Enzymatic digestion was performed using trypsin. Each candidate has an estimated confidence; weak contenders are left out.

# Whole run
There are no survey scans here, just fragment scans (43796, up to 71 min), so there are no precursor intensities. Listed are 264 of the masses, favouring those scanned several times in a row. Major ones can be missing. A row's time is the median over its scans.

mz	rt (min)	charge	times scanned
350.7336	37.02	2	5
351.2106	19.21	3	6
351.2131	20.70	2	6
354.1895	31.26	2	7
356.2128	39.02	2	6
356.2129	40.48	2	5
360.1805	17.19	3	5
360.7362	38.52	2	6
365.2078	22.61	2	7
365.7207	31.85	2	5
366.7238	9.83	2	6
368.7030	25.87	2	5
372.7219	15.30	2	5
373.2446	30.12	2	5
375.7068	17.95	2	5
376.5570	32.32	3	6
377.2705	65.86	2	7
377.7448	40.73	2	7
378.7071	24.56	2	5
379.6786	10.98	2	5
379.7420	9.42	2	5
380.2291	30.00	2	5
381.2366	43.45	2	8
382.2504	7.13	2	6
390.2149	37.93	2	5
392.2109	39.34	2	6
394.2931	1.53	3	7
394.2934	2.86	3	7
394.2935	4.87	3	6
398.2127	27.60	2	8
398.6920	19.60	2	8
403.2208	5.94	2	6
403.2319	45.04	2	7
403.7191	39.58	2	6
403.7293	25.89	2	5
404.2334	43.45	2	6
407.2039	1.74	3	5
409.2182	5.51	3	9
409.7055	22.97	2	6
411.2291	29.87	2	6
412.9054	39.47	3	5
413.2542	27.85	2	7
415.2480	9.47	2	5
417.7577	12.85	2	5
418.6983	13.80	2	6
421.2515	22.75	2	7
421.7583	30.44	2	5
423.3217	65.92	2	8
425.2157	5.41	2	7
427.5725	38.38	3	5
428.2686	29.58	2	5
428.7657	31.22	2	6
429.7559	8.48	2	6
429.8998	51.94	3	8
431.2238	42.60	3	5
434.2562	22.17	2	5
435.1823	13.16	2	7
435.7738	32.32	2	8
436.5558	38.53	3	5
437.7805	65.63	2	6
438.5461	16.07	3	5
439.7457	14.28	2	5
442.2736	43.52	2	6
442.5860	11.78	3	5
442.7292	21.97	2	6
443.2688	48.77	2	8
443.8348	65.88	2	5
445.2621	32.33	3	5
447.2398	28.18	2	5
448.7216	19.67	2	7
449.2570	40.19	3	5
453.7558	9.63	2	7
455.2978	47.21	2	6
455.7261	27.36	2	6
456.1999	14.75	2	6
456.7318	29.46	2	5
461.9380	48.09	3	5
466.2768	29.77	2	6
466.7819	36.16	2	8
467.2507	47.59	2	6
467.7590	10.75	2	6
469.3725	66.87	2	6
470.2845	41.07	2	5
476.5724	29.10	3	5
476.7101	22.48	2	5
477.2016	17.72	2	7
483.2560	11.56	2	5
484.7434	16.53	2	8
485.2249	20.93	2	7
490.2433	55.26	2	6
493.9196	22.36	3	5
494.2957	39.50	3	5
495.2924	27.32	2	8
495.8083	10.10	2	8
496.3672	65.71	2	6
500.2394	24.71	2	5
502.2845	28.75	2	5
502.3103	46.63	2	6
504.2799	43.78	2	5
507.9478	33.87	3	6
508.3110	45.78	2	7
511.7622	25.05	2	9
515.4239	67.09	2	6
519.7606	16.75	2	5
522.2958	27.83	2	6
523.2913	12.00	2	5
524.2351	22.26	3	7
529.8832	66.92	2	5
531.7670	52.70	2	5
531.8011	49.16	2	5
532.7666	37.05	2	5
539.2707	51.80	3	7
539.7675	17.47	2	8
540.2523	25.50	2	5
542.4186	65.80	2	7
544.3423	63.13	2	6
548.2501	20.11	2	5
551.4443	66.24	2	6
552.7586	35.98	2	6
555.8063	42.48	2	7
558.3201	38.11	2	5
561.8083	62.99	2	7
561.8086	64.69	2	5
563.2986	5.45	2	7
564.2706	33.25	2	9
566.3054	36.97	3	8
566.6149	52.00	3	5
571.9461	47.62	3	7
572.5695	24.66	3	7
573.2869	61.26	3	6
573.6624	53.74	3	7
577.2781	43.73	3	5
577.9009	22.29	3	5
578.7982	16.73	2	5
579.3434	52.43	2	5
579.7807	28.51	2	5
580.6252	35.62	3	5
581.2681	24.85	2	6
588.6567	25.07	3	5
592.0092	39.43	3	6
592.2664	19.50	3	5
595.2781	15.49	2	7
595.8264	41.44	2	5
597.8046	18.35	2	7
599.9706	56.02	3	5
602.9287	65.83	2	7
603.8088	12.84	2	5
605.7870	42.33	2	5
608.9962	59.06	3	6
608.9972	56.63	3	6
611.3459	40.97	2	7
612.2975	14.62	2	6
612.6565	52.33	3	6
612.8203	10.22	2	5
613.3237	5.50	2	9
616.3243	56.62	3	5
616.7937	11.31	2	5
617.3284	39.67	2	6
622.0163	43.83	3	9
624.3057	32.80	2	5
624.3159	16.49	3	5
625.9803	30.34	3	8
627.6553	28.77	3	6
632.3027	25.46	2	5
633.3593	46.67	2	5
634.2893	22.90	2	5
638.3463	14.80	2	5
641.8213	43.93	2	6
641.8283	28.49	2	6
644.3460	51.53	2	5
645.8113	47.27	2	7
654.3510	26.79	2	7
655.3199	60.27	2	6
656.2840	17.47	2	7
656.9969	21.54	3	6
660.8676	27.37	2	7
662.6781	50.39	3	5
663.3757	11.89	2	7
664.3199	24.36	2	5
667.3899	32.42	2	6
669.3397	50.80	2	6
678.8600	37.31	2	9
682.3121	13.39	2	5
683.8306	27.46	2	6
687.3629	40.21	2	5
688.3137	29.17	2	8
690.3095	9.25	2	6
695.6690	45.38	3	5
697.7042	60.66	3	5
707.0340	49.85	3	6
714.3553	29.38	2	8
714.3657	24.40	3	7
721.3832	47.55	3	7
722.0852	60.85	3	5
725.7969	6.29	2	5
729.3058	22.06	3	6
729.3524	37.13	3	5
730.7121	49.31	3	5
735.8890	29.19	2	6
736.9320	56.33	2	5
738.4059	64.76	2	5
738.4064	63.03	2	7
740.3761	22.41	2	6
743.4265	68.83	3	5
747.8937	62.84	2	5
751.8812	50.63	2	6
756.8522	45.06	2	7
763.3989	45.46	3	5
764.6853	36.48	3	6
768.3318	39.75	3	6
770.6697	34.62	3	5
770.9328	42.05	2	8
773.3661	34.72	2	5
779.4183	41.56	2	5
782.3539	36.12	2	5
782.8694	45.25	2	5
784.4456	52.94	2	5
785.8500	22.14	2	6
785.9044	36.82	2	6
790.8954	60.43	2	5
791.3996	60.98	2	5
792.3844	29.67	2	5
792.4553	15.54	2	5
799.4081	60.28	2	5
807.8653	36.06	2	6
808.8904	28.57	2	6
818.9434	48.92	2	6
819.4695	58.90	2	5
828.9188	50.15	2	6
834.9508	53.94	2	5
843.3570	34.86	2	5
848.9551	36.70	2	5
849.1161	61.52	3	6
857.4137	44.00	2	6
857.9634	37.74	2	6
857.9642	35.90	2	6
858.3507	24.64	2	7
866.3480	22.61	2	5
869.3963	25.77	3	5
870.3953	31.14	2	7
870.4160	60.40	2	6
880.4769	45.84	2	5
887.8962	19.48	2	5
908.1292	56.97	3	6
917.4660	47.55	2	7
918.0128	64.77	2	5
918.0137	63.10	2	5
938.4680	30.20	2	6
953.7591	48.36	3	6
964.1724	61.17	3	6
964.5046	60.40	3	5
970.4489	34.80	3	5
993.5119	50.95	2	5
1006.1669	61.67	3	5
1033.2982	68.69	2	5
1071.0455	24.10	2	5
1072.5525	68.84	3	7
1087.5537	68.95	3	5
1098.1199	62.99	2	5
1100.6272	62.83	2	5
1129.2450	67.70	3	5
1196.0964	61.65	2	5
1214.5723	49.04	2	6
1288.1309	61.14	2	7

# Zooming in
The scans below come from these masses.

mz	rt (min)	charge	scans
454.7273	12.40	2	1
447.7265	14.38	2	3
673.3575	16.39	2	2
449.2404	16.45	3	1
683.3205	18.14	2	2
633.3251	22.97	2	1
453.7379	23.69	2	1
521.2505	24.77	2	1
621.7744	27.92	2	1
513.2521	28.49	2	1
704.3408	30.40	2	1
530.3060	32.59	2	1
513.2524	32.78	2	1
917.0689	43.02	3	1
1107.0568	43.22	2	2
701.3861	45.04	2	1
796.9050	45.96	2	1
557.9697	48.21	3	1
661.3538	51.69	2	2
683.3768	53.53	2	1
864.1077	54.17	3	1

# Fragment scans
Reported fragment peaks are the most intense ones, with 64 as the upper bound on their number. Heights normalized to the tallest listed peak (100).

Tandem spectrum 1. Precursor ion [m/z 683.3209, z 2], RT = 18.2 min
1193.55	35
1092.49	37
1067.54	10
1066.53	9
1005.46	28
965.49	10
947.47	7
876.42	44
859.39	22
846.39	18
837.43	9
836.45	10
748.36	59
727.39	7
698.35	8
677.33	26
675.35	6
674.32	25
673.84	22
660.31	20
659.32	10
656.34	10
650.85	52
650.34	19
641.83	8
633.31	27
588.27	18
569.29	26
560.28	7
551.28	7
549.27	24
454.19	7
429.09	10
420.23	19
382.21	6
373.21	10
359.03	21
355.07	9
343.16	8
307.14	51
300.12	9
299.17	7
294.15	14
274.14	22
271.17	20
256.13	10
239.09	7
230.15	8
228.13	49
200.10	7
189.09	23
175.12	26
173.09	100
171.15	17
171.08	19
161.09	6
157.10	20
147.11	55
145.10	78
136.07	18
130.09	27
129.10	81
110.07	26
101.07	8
Top candidate: TATSEQAQEIC[Carbamidomethyl]K
Reliability: 0.99
Annotation: 173.09 b2 | 129.10 y1-H2O | 145.10 a2 | 748.36 y6 | 147.11 y1 | 307.14 y2 | 876.42 y7 | 1092.49 y9 | 1193.55 y10 | 1005.46 y8 | 130.09 y1-NH3 | 677.33 y5 | 674.32 p-H2O²⁺ | 549.27 y4 | 189.09 int. TS | 859.39 y7-NH3 | 274.14 b3 | 660.31 y5-NH3 | 420.23 y3 | 171.08 int. TS-H2O | 588.27 y10-H2O²⁺ | 256.13 b3-H2O | 659.32 y5-H2O | 101.07 imm Q | 343.16 b4-H2O | 200.10 int. QA | 161.09 int. TS-CO
Likely co-fragmented peptide: VGAATETALKEM[Oxidation]K/2 at m/z 682.86, with 157.10 b2 | 228.13 b3 | 294.15 y2 | 299.17 b4 | 836.45 y7 | 965.49 y8

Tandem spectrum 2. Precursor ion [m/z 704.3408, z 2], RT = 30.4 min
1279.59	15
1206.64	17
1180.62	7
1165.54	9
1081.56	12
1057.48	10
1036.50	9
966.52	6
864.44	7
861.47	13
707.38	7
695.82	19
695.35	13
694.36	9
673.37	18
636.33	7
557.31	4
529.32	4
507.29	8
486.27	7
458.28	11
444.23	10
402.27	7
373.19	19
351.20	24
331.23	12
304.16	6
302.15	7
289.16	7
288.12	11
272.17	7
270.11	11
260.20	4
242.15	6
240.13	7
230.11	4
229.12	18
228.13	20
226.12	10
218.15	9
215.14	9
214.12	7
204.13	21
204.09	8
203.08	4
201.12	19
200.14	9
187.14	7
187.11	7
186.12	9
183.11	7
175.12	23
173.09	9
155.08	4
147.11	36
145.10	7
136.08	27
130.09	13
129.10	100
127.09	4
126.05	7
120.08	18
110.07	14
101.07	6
Top candidate: KNEGDEVEGVFGK
Reliability: 0.99
Annotation: 129.10 y1-H2O | 147.11 y1 | 351.20 y3 | 204.13 y2 | 695.82 p-NH3²⁺ | 120.08 imm F | 1279.59 y12 | 130.09 y1-NH3 | 226.12 b2-NH3 | 1057.48 b10 | 186.12 y2-H2O | 1036.50 y10 | 1165.54 y11 | 507.29 y5 | 864.44 y8 | 187.11 y2-NH3 | 636.33 y6

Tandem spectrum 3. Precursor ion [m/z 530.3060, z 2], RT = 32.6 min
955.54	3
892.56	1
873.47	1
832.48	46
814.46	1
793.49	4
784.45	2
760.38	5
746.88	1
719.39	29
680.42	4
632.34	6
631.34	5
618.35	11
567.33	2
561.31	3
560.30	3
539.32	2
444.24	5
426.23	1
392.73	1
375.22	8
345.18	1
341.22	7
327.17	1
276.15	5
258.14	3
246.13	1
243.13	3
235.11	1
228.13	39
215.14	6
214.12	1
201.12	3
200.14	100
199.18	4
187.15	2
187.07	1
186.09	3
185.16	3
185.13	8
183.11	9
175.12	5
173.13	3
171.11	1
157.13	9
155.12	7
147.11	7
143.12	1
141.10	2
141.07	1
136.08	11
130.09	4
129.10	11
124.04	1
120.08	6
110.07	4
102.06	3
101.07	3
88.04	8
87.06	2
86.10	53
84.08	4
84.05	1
Top candidate: NIITGSVVEK
Reliability: 0.99
Annotation: 200.14 a2 | 86.10 imm L/I | 832.48 y8 | 228.13 b2 | 719.39 y7 | 129.10 y1-H2O | 618.35 y6 | 375.22 y3 | 147.11 y1 | 341.22 b3 | 215.14 int. IT | 276.15 y2 | 84.08 imm K-NH3 | 130.09 y1-NH3 | 102.06 imm E | 258.14 y2-H2O | 87.06 a1 | 784.45 b8 | 187.15 int. IT-CO | 84.05 imm E-H2O | 345.18 int. TGSV | 814.46 y8-H2O
Likely co-fragmented peptide: ALIEAGADAVK/2 at m/z 529.30, with 185.13 b2 | 560.30 y6 | 631.34 y7 | 760.38 y8 | 873.47 y9

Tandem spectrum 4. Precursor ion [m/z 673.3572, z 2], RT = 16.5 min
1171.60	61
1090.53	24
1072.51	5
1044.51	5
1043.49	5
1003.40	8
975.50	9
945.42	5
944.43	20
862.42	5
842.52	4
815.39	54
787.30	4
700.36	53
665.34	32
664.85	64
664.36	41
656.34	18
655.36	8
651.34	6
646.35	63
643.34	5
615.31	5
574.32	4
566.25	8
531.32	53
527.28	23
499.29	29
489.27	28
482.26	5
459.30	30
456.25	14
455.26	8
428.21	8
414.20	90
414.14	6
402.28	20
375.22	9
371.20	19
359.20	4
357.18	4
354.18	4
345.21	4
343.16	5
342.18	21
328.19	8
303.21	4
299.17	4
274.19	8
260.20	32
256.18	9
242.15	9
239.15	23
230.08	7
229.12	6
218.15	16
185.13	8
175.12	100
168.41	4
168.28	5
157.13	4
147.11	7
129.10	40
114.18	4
Top candidate: VRDLTDDEVKR
Reliability: 0.99
Annotation: 175.12 y1 | 664.85 p-NH3²⁺ | 646.35 y5 | 1171.60 b10 | 815.39 b7 | 700.36 b6 | 531.32 y4 | 664.36 p-H2O²⁺ | 1090.53 y9 | 239.15 b2-NH3 | 342.18 b6-NH3²⁺ | 402.28 y3 | 944.43 b8 | 371.20 b3 | 975.50 y8 | 256.18 b2 | 229.12 int. DL | 615.31 y10-NH3²⁺ | 1072.51 y9-H2O | 1043.49 b9 | 862.42 y7 | 303.21 y2 | 354.18 b3-NH3

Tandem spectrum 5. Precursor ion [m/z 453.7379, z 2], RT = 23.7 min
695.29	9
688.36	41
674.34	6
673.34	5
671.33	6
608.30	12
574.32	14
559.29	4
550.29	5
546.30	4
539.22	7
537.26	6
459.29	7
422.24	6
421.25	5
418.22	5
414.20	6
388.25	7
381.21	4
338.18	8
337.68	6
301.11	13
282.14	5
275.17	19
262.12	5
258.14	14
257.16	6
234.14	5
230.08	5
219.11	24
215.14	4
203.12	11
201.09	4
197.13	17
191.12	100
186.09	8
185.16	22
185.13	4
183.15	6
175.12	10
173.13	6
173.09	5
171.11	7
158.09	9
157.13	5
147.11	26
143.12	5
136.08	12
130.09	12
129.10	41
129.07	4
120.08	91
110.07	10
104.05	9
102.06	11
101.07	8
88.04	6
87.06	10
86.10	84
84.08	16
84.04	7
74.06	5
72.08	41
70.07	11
Top candidate: AFNDAIQK
Reliability: 0.99
Annotation: 191.12 a2 | 120.08 imm F | 86.10 imm L/I | 688.36 y6 | 129.10 y1-H2O | 147.11 y1 | 219.11 b2 | 275.17 y2 | 84.08 imm K-NH3 | 258.14 y2-NH3 | 574.32 y5 | 301.11 int. NDA | 130.09 y1-NH3 | 87.06 imm N | 101.07 imm Q | 459.29 y4 | 84.04 imm Q-NH3 | 388.25 y3 | 88.04 imm D | 671.33 y6-NH3 | 414.20 int. NDAI | 257.16 y2-H2O | 418.22 y7²⁺ | 157.13 int. AI-CO | 262.12 int. FN | 230.08 int. ND | 185.13 int. AI

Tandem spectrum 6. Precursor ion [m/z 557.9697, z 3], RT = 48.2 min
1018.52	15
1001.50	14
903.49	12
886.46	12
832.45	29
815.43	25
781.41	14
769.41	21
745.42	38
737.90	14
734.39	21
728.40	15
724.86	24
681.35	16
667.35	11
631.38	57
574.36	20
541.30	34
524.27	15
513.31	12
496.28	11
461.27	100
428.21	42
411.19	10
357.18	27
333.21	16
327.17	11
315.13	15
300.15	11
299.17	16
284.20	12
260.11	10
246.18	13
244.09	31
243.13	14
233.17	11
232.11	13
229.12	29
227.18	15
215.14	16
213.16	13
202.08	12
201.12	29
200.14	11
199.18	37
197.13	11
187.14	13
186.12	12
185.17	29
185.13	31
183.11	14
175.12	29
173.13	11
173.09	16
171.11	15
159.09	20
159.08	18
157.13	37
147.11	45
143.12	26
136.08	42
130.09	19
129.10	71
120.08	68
Top candidate: LANEILDASNGLGASVK
Reliability: 0.99
Annotation: 461.27 y5 | 129.10 y1-H2O | 631.38 y7 | 147.11 y1 | 428.21 b4 | 745.42 y8 | 157.13 a2 | 199.18 int. IL-CO | 541.30 b5 | 185.13 b2 | 244.09 int. NE | 229.12 int. LD | 201.12 int. LD-CO | 832.45 y9 | 357.18 int. NEI | 143.12 int. GL-CO | 815.43 y9-NH3 | 769.41 b7 | 574.36 y6 | 130.09 y1-NH3 | 159.08 int. AS | 215.14 int. EI-CO | 333.21 y3 | 299.17 b3 | 1018.52 y11 | 171.11 int. GL | 524.27 b5-NH3 | 728.40 y8-NH3 | 315.13 int. ANE | 227.18 int. IL | 243.13 int. EI | 1001.50 y11-NH3 | 246.18 y2 | 903.49 y10 | 202.08 int. SN | 886.46 y10-NH3 | 300.15 int. LDA | 411.19 b4-NH3

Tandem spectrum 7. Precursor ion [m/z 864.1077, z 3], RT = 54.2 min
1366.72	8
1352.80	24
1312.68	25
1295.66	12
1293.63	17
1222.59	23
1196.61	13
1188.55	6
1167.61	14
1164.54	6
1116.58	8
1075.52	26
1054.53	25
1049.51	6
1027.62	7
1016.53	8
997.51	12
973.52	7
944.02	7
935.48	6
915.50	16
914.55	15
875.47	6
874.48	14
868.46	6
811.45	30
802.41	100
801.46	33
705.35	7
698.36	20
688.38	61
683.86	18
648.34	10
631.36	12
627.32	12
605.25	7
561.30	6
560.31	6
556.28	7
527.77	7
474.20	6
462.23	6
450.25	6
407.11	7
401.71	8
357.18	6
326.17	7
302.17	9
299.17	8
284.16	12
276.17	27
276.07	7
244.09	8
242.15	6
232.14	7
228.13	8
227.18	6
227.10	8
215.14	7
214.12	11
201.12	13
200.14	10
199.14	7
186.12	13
Top candidate: RAADAAAAIGEGLQAFC[Carbamidomethyl]IPGSVADTR at M+2
Reliability: 0.99
Annotation: 802.41 y8 | 811.45 b9 | 276.17 y2 | 1075.52 y10 | 1054.53 b12 | 1222.59 y11 | 698.36 b8 | 683.86 b15²⁺ | 1293.63 y12 | 915.50 y9 | 1167.61 b13 | 997.51 b11 | 627.32 b7 | 1295.66 b14 | 214.12 int. AAA | 648.34 y6 | 401.71 y8²⁺ | 244.09 int. GEG | 1366.72 b15 | 299.17 int. GLQ | 527.77 b12²⁺ | 556.28 b6 | 705.35 y7 | 242.15 int. LQ | 561.30 y5 | 357.18 int. IGEG | 868.46 b10 | 462.23 y4

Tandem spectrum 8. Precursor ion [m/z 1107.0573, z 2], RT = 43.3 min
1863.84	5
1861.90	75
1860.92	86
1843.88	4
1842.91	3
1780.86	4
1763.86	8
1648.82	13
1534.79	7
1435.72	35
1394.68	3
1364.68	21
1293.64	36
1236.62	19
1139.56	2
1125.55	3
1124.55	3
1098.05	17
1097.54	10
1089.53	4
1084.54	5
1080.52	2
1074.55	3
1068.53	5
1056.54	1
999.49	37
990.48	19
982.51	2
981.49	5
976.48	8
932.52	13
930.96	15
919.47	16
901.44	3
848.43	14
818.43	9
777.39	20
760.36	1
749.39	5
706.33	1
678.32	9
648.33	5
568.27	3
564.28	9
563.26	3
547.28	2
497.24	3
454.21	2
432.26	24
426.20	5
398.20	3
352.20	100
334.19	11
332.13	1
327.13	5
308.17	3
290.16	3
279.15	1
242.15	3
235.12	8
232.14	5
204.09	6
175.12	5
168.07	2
Top candidate: none found

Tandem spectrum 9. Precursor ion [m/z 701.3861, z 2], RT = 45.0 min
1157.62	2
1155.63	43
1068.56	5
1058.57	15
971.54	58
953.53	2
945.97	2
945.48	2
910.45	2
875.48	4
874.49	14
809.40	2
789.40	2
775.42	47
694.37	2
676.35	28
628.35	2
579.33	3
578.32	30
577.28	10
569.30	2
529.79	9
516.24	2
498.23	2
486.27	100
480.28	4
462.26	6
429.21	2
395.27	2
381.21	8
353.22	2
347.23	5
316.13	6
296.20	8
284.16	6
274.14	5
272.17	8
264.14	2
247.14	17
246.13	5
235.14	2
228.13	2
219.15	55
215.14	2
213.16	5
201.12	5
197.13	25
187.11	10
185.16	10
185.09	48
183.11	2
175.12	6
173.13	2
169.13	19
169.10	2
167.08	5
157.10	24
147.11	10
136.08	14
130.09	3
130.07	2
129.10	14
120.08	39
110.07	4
Top candidate: FVPSPVVVDDTVK
Reliability: 0.99
Annotation: 486.27 y9²⁺ | 971.54 y9 | 219.15 a2 | 185.09 int. PS | 775.42 y7 | 1155.63 y11 | 120.08 imm F | 578.32 y11²⁺ | 676.35 y6 | 197.13 int. VP | 157.10 int. PS-CO | 169.13 int. VP-CO | 247.14 b2 | 1058.57 y10 | 874.49 y8 | 129.10 y1-H2O | 147.11 y1 | 577.28 y5 | 529.79 y10²⁺ | 296.20 int. PVV | 381.21 int. VPSP | 462.26 y4 | 284.16 int. VPS | 201.12 int. TV | 167.08 int. PS-H2O | 347.23 y3 | 480.28 int. PSPVV | 130.09 y1-NH3 | 395.27 int. PVVV | 173.13 int. TV-CO | 953.53 y9-H2O | 183.11 int. TV-H2O

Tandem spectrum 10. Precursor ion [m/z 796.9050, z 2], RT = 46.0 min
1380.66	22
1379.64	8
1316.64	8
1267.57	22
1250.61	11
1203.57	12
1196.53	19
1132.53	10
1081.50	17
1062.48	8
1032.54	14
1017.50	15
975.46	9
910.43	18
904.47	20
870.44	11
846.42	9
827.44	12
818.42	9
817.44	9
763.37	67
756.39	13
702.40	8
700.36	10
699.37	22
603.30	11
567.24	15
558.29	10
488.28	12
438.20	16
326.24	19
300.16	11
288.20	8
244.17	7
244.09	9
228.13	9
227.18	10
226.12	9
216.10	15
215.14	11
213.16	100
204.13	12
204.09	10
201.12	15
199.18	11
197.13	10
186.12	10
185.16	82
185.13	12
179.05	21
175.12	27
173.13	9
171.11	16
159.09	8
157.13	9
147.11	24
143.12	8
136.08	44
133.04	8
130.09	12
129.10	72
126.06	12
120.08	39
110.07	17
Top candidate: LVIADGNFPVESM[Oxidation]GK
Reliability: 0.99
Annotation: 213.16 b2 | 185.16 a2 | 129.10 y1-H2O | 763.37 y7 | 120.08 imm F | 147.11 y1 | 1380.66 y13 | 1267.57 y12 | 699.37 y7-CH4SO | 326.24 b3 | 1196.53 y11 | 910.43 y8 | 1081.50 y10 | 438.20 y4 | 1017.50 y10-CH4SO | 567.24 y5 | 130.09 y1-NH3 | 185.13 int. IA | 204.13 y2 | 300.16 int. IAD | 1132.53 y11-CH4SO | 186.12 y2-H2O | 197.13 int. PV | 244.09 int. ADG | 157.13 int. IA-CO | 1316.64 y13-CH4SO

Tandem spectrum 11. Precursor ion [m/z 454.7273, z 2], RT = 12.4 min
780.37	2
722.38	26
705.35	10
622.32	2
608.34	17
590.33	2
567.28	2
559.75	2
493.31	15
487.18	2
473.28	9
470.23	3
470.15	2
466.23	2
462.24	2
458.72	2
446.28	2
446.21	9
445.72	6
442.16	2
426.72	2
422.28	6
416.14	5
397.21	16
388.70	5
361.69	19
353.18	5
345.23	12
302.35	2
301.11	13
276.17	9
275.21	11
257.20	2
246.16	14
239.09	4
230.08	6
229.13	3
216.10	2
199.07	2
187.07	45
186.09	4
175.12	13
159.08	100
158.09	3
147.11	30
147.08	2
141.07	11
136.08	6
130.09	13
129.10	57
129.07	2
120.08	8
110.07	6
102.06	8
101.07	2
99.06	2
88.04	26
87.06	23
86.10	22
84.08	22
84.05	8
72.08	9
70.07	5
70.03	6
Top candidate: DANDAFKK
Reliability: 0.99
Annotation: 159.08 a2 | 129.10 y1-H2O | 187.07 b2 | 147.11 y1 | 88.04 a1 | 722.38 y6 | 87.06 imm N | 84.08 imm K-NH3 | 361.69 y6²⁺ | 608.34 y5 | 397.21 y7²⁺ | 493.31 y4 | 130.09 y1-NH3 | 301.11 b3 | 275.21 y2 | 705.35 y6-NH3 | 276.17 int. FK | 446.21 p-NH3²⁺ | 120.08 imm F | 422.28 y3 | 445.72 p-H2O²⁺ | 230.08 int. ND | 353.18 y6-NH3²⁺ | 388.70 y7-NH3²⁺ | 416.14 b4 | 186.09 int. AN | 158.09 int. AN-CO | 257.20 y2-H2O | 487.18 b5 | 470.15 b5-NH3 | 590.33 y5-H2O | 462.24 int. DAFK

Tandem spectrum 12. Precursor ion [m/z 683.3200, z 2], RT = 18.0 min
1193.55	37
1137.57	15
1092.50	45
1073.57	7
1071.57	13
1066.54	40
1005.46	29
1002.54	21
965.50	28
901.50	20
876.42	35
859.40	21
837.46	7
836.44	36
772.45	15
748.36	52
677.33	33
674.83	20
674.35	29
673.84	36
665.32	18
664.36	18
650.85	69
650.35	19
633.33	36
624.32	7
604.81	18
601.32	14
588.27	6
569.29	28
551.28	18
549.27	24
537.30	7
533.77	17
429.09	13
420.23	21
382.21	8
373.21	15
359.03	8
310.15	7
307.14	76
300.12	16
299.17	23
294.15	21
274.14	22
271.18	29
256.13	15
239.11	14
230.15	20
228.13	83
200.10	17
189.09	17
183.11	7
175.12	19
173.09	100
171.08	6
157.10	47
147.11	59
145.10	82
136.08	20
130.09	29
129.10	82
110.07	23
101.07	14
Same precursor as scan 1 and at about the same time. The peaks in common include that scan's y3, y4, y5, y6, y7, y8, y9 and y10.
Top candidate: TATSEQAQEIC[Carbamidomethyl]K
Reliability: 0.99
Annotation: 173.09 b2 | 129.10 y1-H2O | 145.10 a2 | 307.14 y2 | 147.11 y1 | 748.36 y6 | 1092.50 y9 | 1193.55 y10 | 876.42 y7 | 677.33 y5 | 1005.46 y8 | 130.09 y1-NH3 | 549.27 y4 | 274.14 b3 | 420.23 y3 | 859.40 y7-NH3 | 256.13 b3-H2O | 101.07 imm Q | 588.27 y10-H2O²⁺
Likely co-fragmented peptide: VGAATETALKEM[Oxidation]K/2 at m/z 682.86, with 157.10 b2 | 228.13 b3 | 294.15 y2 | 299.17 b4 | 551.28 y4 | 965.50 y8 | 1066.54 y9

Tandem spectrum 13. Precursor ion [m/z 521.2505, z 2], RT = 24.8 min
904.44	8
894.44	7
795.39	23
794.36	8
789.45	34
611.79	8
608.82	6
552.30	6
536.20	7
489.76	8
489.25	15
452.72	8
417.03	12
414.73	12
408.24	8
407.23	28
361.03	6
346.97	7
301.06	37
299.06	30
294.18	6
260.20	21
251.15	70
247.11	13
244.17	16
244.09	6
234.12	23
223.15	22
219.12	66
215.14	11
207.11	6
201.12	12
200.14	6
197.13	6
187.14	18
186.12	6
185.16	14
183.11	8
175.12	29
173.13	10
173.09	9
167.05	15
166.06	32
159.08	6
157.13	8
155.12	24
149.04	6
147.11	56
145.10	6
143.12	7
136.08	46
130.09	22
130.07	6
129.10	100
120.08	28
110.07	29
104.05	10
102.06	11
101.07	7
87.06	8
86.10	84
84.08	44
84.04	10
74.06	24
Top candidate: M[Oxidation]VNEYEIK
Reliability: 0.99
Annotation: 129.10 y1-H2O | 86.10 imm L/I | 219.12 a2 | 147.11 y1 | 136.08 imm Y | 84.08 imm K-NH3 | 795.39 y6 | 130.09 y1-NH3 | 260.20 y2 | 489.25 p-CH4SO²⁺ | 247.11 b2 | 102.06 imm E | 84.04 imm E-H2O | 104.05 imm M | 87.06 imm N | 183.11 b2-CH4SO | 536.20 int. NEYE | 552.30 y4

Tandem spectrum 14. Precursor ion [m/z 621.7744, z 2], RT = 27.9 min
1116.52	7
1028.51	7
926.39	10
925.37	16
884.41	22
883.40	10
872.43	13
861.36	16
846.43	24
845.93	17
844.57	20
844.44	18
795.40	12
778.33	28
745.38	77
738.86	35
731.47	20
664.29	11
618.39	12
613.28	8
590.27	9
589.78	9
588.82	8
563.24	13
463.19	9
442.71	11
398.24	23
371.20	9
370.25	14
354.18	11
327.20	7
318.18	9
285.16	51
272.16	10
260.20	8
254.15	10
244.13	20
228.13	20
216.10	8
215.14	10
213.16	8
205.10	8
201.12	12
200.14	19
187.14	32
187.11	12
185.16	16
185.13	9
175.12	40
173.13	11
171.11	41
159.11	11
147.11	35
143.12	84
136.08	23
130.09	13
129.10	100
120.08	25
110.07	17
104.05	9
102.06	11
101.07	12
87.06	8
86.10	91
Top candidate: FGIM[Oxidation]NTDESGR
Reliability: 0.99
Annotation: 86.10 imm L/I | 175.12 y1 | 778.33 y7 | 120.08 imm F | 861.36 y8-CH4SO | 925.37 y8 | 563.24 y5 | 102.06 imm E | 664.29 y6 | 104.05 imm M | 589.78 p-CH4SO²⁺ | 463.19 y8²⁺ | 318.18 b3 | 205.10 b2 | 87.06 imm N

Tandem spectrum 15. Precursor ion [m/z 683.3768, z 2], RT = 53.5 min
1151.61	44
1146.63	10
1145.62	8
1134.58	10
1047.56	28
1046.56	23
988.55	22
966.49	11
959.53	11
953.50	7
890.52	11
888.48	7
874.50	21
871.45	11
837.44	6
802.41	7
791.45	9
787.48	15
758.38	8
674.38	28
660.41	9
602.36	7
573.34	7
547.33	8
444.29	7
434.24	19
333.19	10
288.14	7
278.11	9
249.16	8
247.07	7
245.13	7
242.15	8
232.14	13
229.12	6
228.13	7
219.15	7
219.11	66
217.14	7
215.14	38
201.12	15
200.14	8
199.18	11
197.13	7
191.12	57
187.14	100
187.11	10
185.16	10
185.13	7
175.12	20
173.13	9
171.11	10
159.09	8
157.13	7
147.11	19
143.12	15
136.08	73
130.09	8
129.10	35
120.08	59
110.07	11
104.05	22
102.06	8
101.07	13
Top candidate: TIYNSITELVGR
Reliability: 0.90
Annotation: 187.14 a2 | 136.08 imm Y | 1151.61 y10 | 215.14 b2 | 674.38 y6 | 988.55 y9 | 874.50 y8 | 175.12 y1 | 787.48 y7 | 232.14 y2 | 102.06 imm E | 197.13 b2-H2O | 573.34 y5 | 444.29 y4

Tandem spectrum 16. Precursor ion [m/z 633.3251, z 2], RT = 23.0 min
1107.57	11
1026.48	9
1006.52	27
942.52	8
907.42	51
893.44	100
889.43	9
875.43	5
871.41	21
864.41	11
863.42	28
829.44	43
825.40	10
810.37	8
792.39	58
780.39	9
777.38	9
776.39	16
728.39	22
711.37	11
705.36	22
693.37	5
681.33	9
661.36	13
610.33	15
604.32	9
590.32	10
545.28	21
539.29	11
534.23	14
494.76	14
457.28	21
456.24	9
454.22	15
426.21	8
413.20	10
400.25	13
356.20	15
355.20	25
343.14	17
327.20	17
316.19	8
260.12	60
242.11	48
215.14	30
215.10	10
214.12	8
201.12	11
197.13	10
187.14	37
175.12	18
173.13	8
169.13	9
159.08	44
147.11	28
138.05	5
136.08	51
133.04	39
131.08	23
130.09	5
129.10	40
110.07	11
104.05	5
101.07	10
Top candidate: SATLTSTM[Oxidation]GPGVK
Reliability: 0.99
Annotation: 893.44 y9 | 260.12 b3 | 792.39 y8 | 242.11 b3-H2O | 159.08 b2 | 829.44 y9-CH4SO | 129.10 y1-H2O | 187.14 int. TL-CO | 215.14 int. TL | 147.11 y1 | 1006.52 y10 | 355.20 b4-H2O | 131.08 a2 | 705.36 y7 | 728.39 y8-CH4SO | 545.28 y11-H2O²⁺ | 457.28 y5 | 494.76 y10-H2O²⁺ | 400.25 y4 | 1107.57 y11 | 197.13 int. TL-H2O | 456.24 b5-H2O | 604.32 y6 | 316.19 int. TLT | 942.52 y10-CH4SO | 104.05 imm M | 875.43 y9-H2O | 130.09 y1-NH3

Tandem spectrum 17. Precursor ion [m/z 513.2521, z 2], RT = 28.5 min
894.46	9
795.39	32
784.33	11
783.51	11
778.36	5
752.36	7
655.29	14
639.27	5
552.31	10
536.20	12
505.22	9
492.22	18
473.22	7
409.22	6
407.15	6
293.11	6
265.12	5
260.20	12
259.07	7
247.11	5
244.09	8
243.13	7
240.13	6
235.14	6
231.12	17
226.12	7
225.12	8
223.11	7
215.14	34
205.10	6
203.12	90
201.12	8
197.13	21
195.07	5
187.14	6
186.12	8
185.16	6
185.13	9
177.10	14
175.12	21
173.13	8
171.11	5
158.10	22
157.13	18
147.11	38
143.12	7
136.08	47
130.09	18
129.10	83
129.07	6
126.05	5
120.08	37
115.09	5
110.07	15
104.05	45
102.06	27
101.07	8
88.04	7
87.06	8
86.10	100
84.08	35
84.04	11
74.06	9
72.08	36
Relative to scan 13, this peptide measures about 16.00 Da lighter. Shared peaks include that scan's y1, y2, y4 and y6. Shifted by that mass: that scan's b2 to 231.12.
Top candidate: MVNEYEIK
Reliability: 0.98
Annotation: 86.10 imm L/I | 203.12 a2 | 129.10 y1-H2O | 136.08 imm Y | 104.05 imm M | 147.11 y1 | 72.08 imm V | 84.08 imm K-NH3 | 215.14 int. EI-CO | 795.39 y6 | 102.06 imm E | 130.09 y1-NH3 | 231.12 b2 | 260.20 y2 | 536.20 int. NEYE | 84.04 imm E-H2O | 552.31 y4 | 894.46 y7 | 87.06 imm N | 225.12 int. EI-H2O | 244.09 int. NE | 243.13 int. EI | 407.15 int. NEY | 293.11 int. EY | 265.12 int. EY-CO | 778.36 y6-NH3

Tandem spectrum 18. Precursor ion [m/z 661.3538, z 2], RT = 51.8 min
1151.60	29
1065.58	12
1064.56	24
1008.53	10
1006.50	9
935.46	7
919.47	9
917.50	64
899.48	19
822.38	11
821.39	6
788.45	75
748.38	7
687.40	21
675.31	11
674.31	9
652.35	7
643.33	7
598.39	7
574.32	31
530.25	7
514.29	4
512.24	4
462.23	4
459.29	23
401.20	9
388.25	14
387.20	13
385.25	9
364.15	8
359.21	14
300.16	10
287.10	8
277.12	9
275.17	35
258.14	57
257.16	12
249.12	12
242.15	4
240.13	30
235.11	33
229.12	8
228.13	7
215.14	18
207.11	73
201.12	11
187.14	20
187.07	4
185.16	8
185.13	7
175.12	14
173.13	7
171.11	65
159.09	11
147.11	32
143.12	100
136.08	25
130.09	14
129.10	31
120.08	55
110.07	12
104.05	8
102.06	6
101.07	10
Top candidate: GLSFETLDAIQK
Reliability: 0.99
Annotation: 143.12 a2 | 788.45 y7 | 207.11 int. SF-CO | 171.11 b2 | 917.50 y8 | 258.14 b3 | 120.08 imm F | 275.17 y2 | 235.11 int. SF | 147.11 y1 | 129.10 y1-H2O | 574.32 y5 | 240.13 b3-H2O | 1151.60 y10 | 1064.56 y9 | 459.29 y4 | 687.40 y6 | 187.14 int. TL-CO | 899.48 y8-H2O | 215.14 int. TL | 388.25 y3 | 130.09 y1-NH3 | 387.20 b4-H2O | 257.16 y2-H2O | 249.12 int. FE-CO | 201.12 int. LS | 300.16 int. LDA | 101.07 imm Q | 401.20 int. TLDA | 277.12 int. FE | 364.15 int. SFE | 229.12 int. LD | 185.13 int. AI | 173.13 int. LS-CO | 652.35 p-H2O²⁺ | 102.06 imm E | 187.07 int. DA | 242.15 int. IQ

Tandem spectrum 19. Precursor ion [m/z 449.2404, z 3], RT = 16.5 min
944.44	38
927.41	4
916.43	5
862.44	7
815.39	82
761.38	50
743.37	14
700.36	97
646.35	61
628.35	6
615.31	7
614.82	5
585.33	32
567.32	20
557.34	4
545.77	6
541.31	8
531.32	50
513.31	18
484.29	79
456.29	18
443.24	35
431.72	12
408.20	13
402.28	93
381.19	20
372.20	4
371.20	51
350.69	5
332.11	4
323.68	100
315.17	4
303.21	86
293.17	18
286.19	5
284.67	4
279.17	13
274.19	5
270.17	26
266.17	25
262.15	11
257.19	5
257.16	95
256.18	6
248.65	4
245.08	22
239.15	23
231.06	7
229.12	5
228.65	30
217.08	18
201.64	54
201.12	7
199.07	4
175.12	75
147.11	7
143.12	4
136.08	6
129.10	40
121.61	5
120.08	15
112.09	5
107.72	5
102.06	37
The same neutral mass as scan 4, at another charge and at about the same time. Shared peaks include that scan's b6, b7, b8, y1, y2, y3, y4 and y5.
Top candidate: VRDLTDDEVKR
Reliability: 0.99
Annotation: 323.68 y5²⁺ | 700.36 b6 | 257.16 y4-H2O²⁺ | 402.28 y3 | 303.21 y2 | 815.39 b7 | 484.29 b4 | 175.12 y1 | 646.35 y5 | 201.64 y3²⁺ | 371.20 b3 | 531.32 y4 | 761.38 y6 | 944.44 b8 | 102.06 imm E | 443.24 p-H2O³⁺ | 585.33 b5 | 266.17 y4²⁺ | 239.15 b2-NH3 | 245.08 int. DE | 381.19 y6²⁺ | 567.32 b5-H2O | 513.31 y4-H2O | 293.17 b5²⁺ | 456.29 a4 | 217.08 int. TD | 120.08 b2-NH3²⁺ | 743.37 y6-H2O | 408.20 b7²⁺ | 431.72 y7²⁺ | 231.06 int. DD | 615.31 y10-NH3²⁺ | 201.12 int. DL-CO | 256.18 b2 | 545.77 y9²⁺ | 614.82 y10-H2O²⁺ | 286.19 y2-NH3 | 229.12 int. DL | 350.69 b6²⁺ | 112.09 imm R-NH3 | 916.43 a8 | 557.34 a5 | 332.11 int. TDD | 315.17 y5-NH3²⁺ | 927.41 b8-NH3 | 199.07 int. TD-H2O

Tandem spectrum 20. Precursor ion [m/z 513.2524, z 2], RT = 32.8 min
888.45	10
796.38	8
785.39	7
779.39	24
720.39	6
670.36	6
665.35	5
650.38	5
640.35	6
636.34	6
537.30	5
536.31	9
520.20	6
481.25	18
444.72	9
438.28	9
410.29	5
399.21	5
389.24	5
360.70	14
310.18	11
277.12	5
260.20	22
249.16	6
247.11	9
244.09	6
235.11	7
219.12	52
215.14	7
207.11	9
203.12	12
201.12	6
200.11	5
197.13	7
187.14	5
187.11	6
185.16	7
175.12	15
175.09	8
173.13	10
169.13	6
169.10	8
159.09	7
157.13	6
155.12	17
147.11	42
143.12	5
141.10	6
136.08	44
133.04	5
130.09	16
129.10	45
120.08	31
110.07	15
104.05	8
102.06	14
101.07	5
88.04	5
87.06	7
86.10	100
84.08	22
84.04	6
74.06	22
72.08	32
Top candidate: M[Oxidation]VNEFEIK
Reliability: 0.99
Annotation: 86.10 imm L/I | 219.12 a2 | 129.10 y1-H2O | 147.11 y1 | 72.08 imm V | 120.08 imm F | 779.39 y6 | 260.20 y2 | 84.08 imm K-NH3 | 481.25 p-CH4SO²⁺ | 130.09 y1-NH3 | 102.06 imm E | 247.11 b2 | 536.31 y4 | 104.05 imm M | 87.06 imm N | 84.04 imm E-H2O | 520.20 int. NEFE | 244.09 int. NE | 277.12 int. EF | 665.35 y5 | 389.24 y3

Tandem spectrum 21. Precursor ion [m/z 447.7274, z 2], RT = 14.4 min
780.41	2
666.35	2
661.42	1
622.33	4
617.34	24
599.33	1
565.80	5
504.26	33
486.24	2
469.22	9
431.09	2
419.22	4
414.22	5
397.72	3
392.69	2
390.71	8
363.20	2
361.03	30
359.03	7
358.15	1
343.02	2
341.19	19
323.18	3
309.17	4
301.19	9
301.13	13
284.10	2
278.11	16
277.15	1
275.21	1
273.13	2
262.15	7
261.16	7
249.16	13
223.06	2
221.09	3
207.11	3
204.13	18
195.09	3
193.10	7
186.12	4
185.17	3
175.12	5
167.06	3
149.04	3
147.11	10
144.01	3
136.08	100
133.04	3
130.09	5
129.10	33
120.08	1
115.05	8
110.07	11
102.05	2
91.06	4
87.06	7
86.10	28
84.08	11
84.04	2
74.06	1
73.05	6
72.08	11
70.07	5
Top candidate: GGYIYHGK
Reliability: 0.99
Annotation: 136.08 imm Y | 504.26 y4 | 129.10 y1-H2O | 86.10 imm L/I | 617.34 y5 | 341.19 y3 | 204.13 y2 | 278.11 b3 | 301.13 int. YH | 249.16 int. YI-CO | 110.07 imm H | 84.08 imm K-NH3 | 147.11 y1 | 115.05 b2 | 390.71 y6²⁺ | 193.10 int. GY-CO | 87.06 a2 | 130.09 y1-NH3 | 419.22 y7²⁺ | 186.12 y2-H2O | 309.17 y5²⁺ | 221.09 int. GY | 195.09 int. HG | 323.18 y3-H2O | 273.13 int. YH-CO | 486.24 y4-H2O | 780.41 y6 | 277.15 int. YI | 358.15 int. YHG

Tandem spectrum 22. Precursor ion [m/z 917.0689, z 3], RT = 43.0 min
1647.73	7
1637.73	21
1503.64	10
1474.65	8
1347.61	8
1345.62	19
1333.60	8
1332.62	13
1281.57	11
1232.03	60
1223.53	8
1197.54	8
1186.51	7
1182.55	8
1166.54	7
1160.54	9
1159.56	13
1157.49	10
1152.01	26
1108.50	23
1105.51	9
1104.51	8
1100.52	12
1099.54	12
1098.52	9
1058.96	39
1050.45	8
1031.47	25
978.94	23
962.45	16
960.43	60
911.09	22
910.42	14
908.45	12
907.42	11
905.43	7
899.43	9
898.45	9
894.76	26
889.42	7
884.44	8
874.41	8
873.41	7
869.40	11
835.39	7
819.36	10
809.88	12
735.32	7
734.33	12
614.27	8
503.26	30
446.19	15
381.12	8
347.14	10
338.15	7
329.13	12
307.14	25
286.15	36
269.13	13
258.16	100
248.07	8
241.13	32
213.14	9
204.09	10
Top candidate: WVC[Carbamidomethyl]SVC[Carbamidomethyl]GYVYEGEKAPEAC[Carbamidomethyl]PVC[Carbamidomethyl]K at M+1
Reliability: 0.99
Annotation: 258.16 a2 | 960.43 y8 | 1232.03 y21²⁺ | 1058.96 y18²⁺ | 286.15 b2 | 503.26 y4 | 1152.01 y20²⁺ | 1031.47 y9 | 307.14 y2 | 1108.50 y19²⁺ | 978.94 y17²⁺ | 1637.73 y14 | 1345.62 y12 | 446.19 b3 | 1159.56 y10 | 329.13 int. AC[Carbamidomethyl]P | 734.33 y6 | 1281.57 y22²⁺ | 819.36 y14²⁺ | 347.14 int. VC[Carbamidomethyl]S | 248.07 int. C[Carbamidomethyl]S | 381.12 int. C[Carbamidomethyl]GY | 614.27 b5-H2O | 1050.45 y18-NH3²⁺

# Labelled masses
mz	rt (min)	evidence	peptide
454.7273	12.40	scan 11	DANDAFKK
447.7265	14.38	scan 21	GGYIYHGK
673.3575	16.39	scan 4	VRDLTDDEVKR
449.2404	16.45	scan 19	VRDLTDDEVKR
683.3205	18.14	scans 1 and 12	TATSEQAQEIC[Carbamidomethyl]K
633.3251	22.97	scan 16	SATLTSTM[Oxidation]GPGVK
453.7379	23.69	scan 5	AFNDAIQK
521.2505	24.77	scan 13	M[Oxidation]VNEYEIK
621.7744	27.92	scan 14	FGIM[Oxidation]NTDESGR
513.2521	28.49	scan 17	MVNEYEIK
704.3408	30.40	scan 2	KNEGDEVEGVFGK
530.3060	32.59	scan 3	NIITGSVVEK
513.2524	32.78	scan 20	M[Oxidation]VNEFEIK
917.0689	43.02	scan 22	WVC[Carbamidomethyl]SVC[Carbamidomethyl]GYVYEGEKAPEAC[Carbamidomethyl]PVC[Carbamidomethyl]K at M+1
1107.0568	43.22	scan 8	unknown
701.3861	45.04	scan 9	FVPSPVVVDDTVK
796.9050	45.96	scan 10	LVIADGNFPVESM[Oxidation]GK
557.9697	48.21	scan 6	LANEILDASNGLGASVK
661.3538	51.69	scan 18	GLSFETLDAIQK
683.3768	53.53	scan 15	TIYNSITELVGR
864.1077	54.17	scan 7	RAADAAAAIGEGLQAFC[Carbamidomethyl]IPGSVADTR at M+2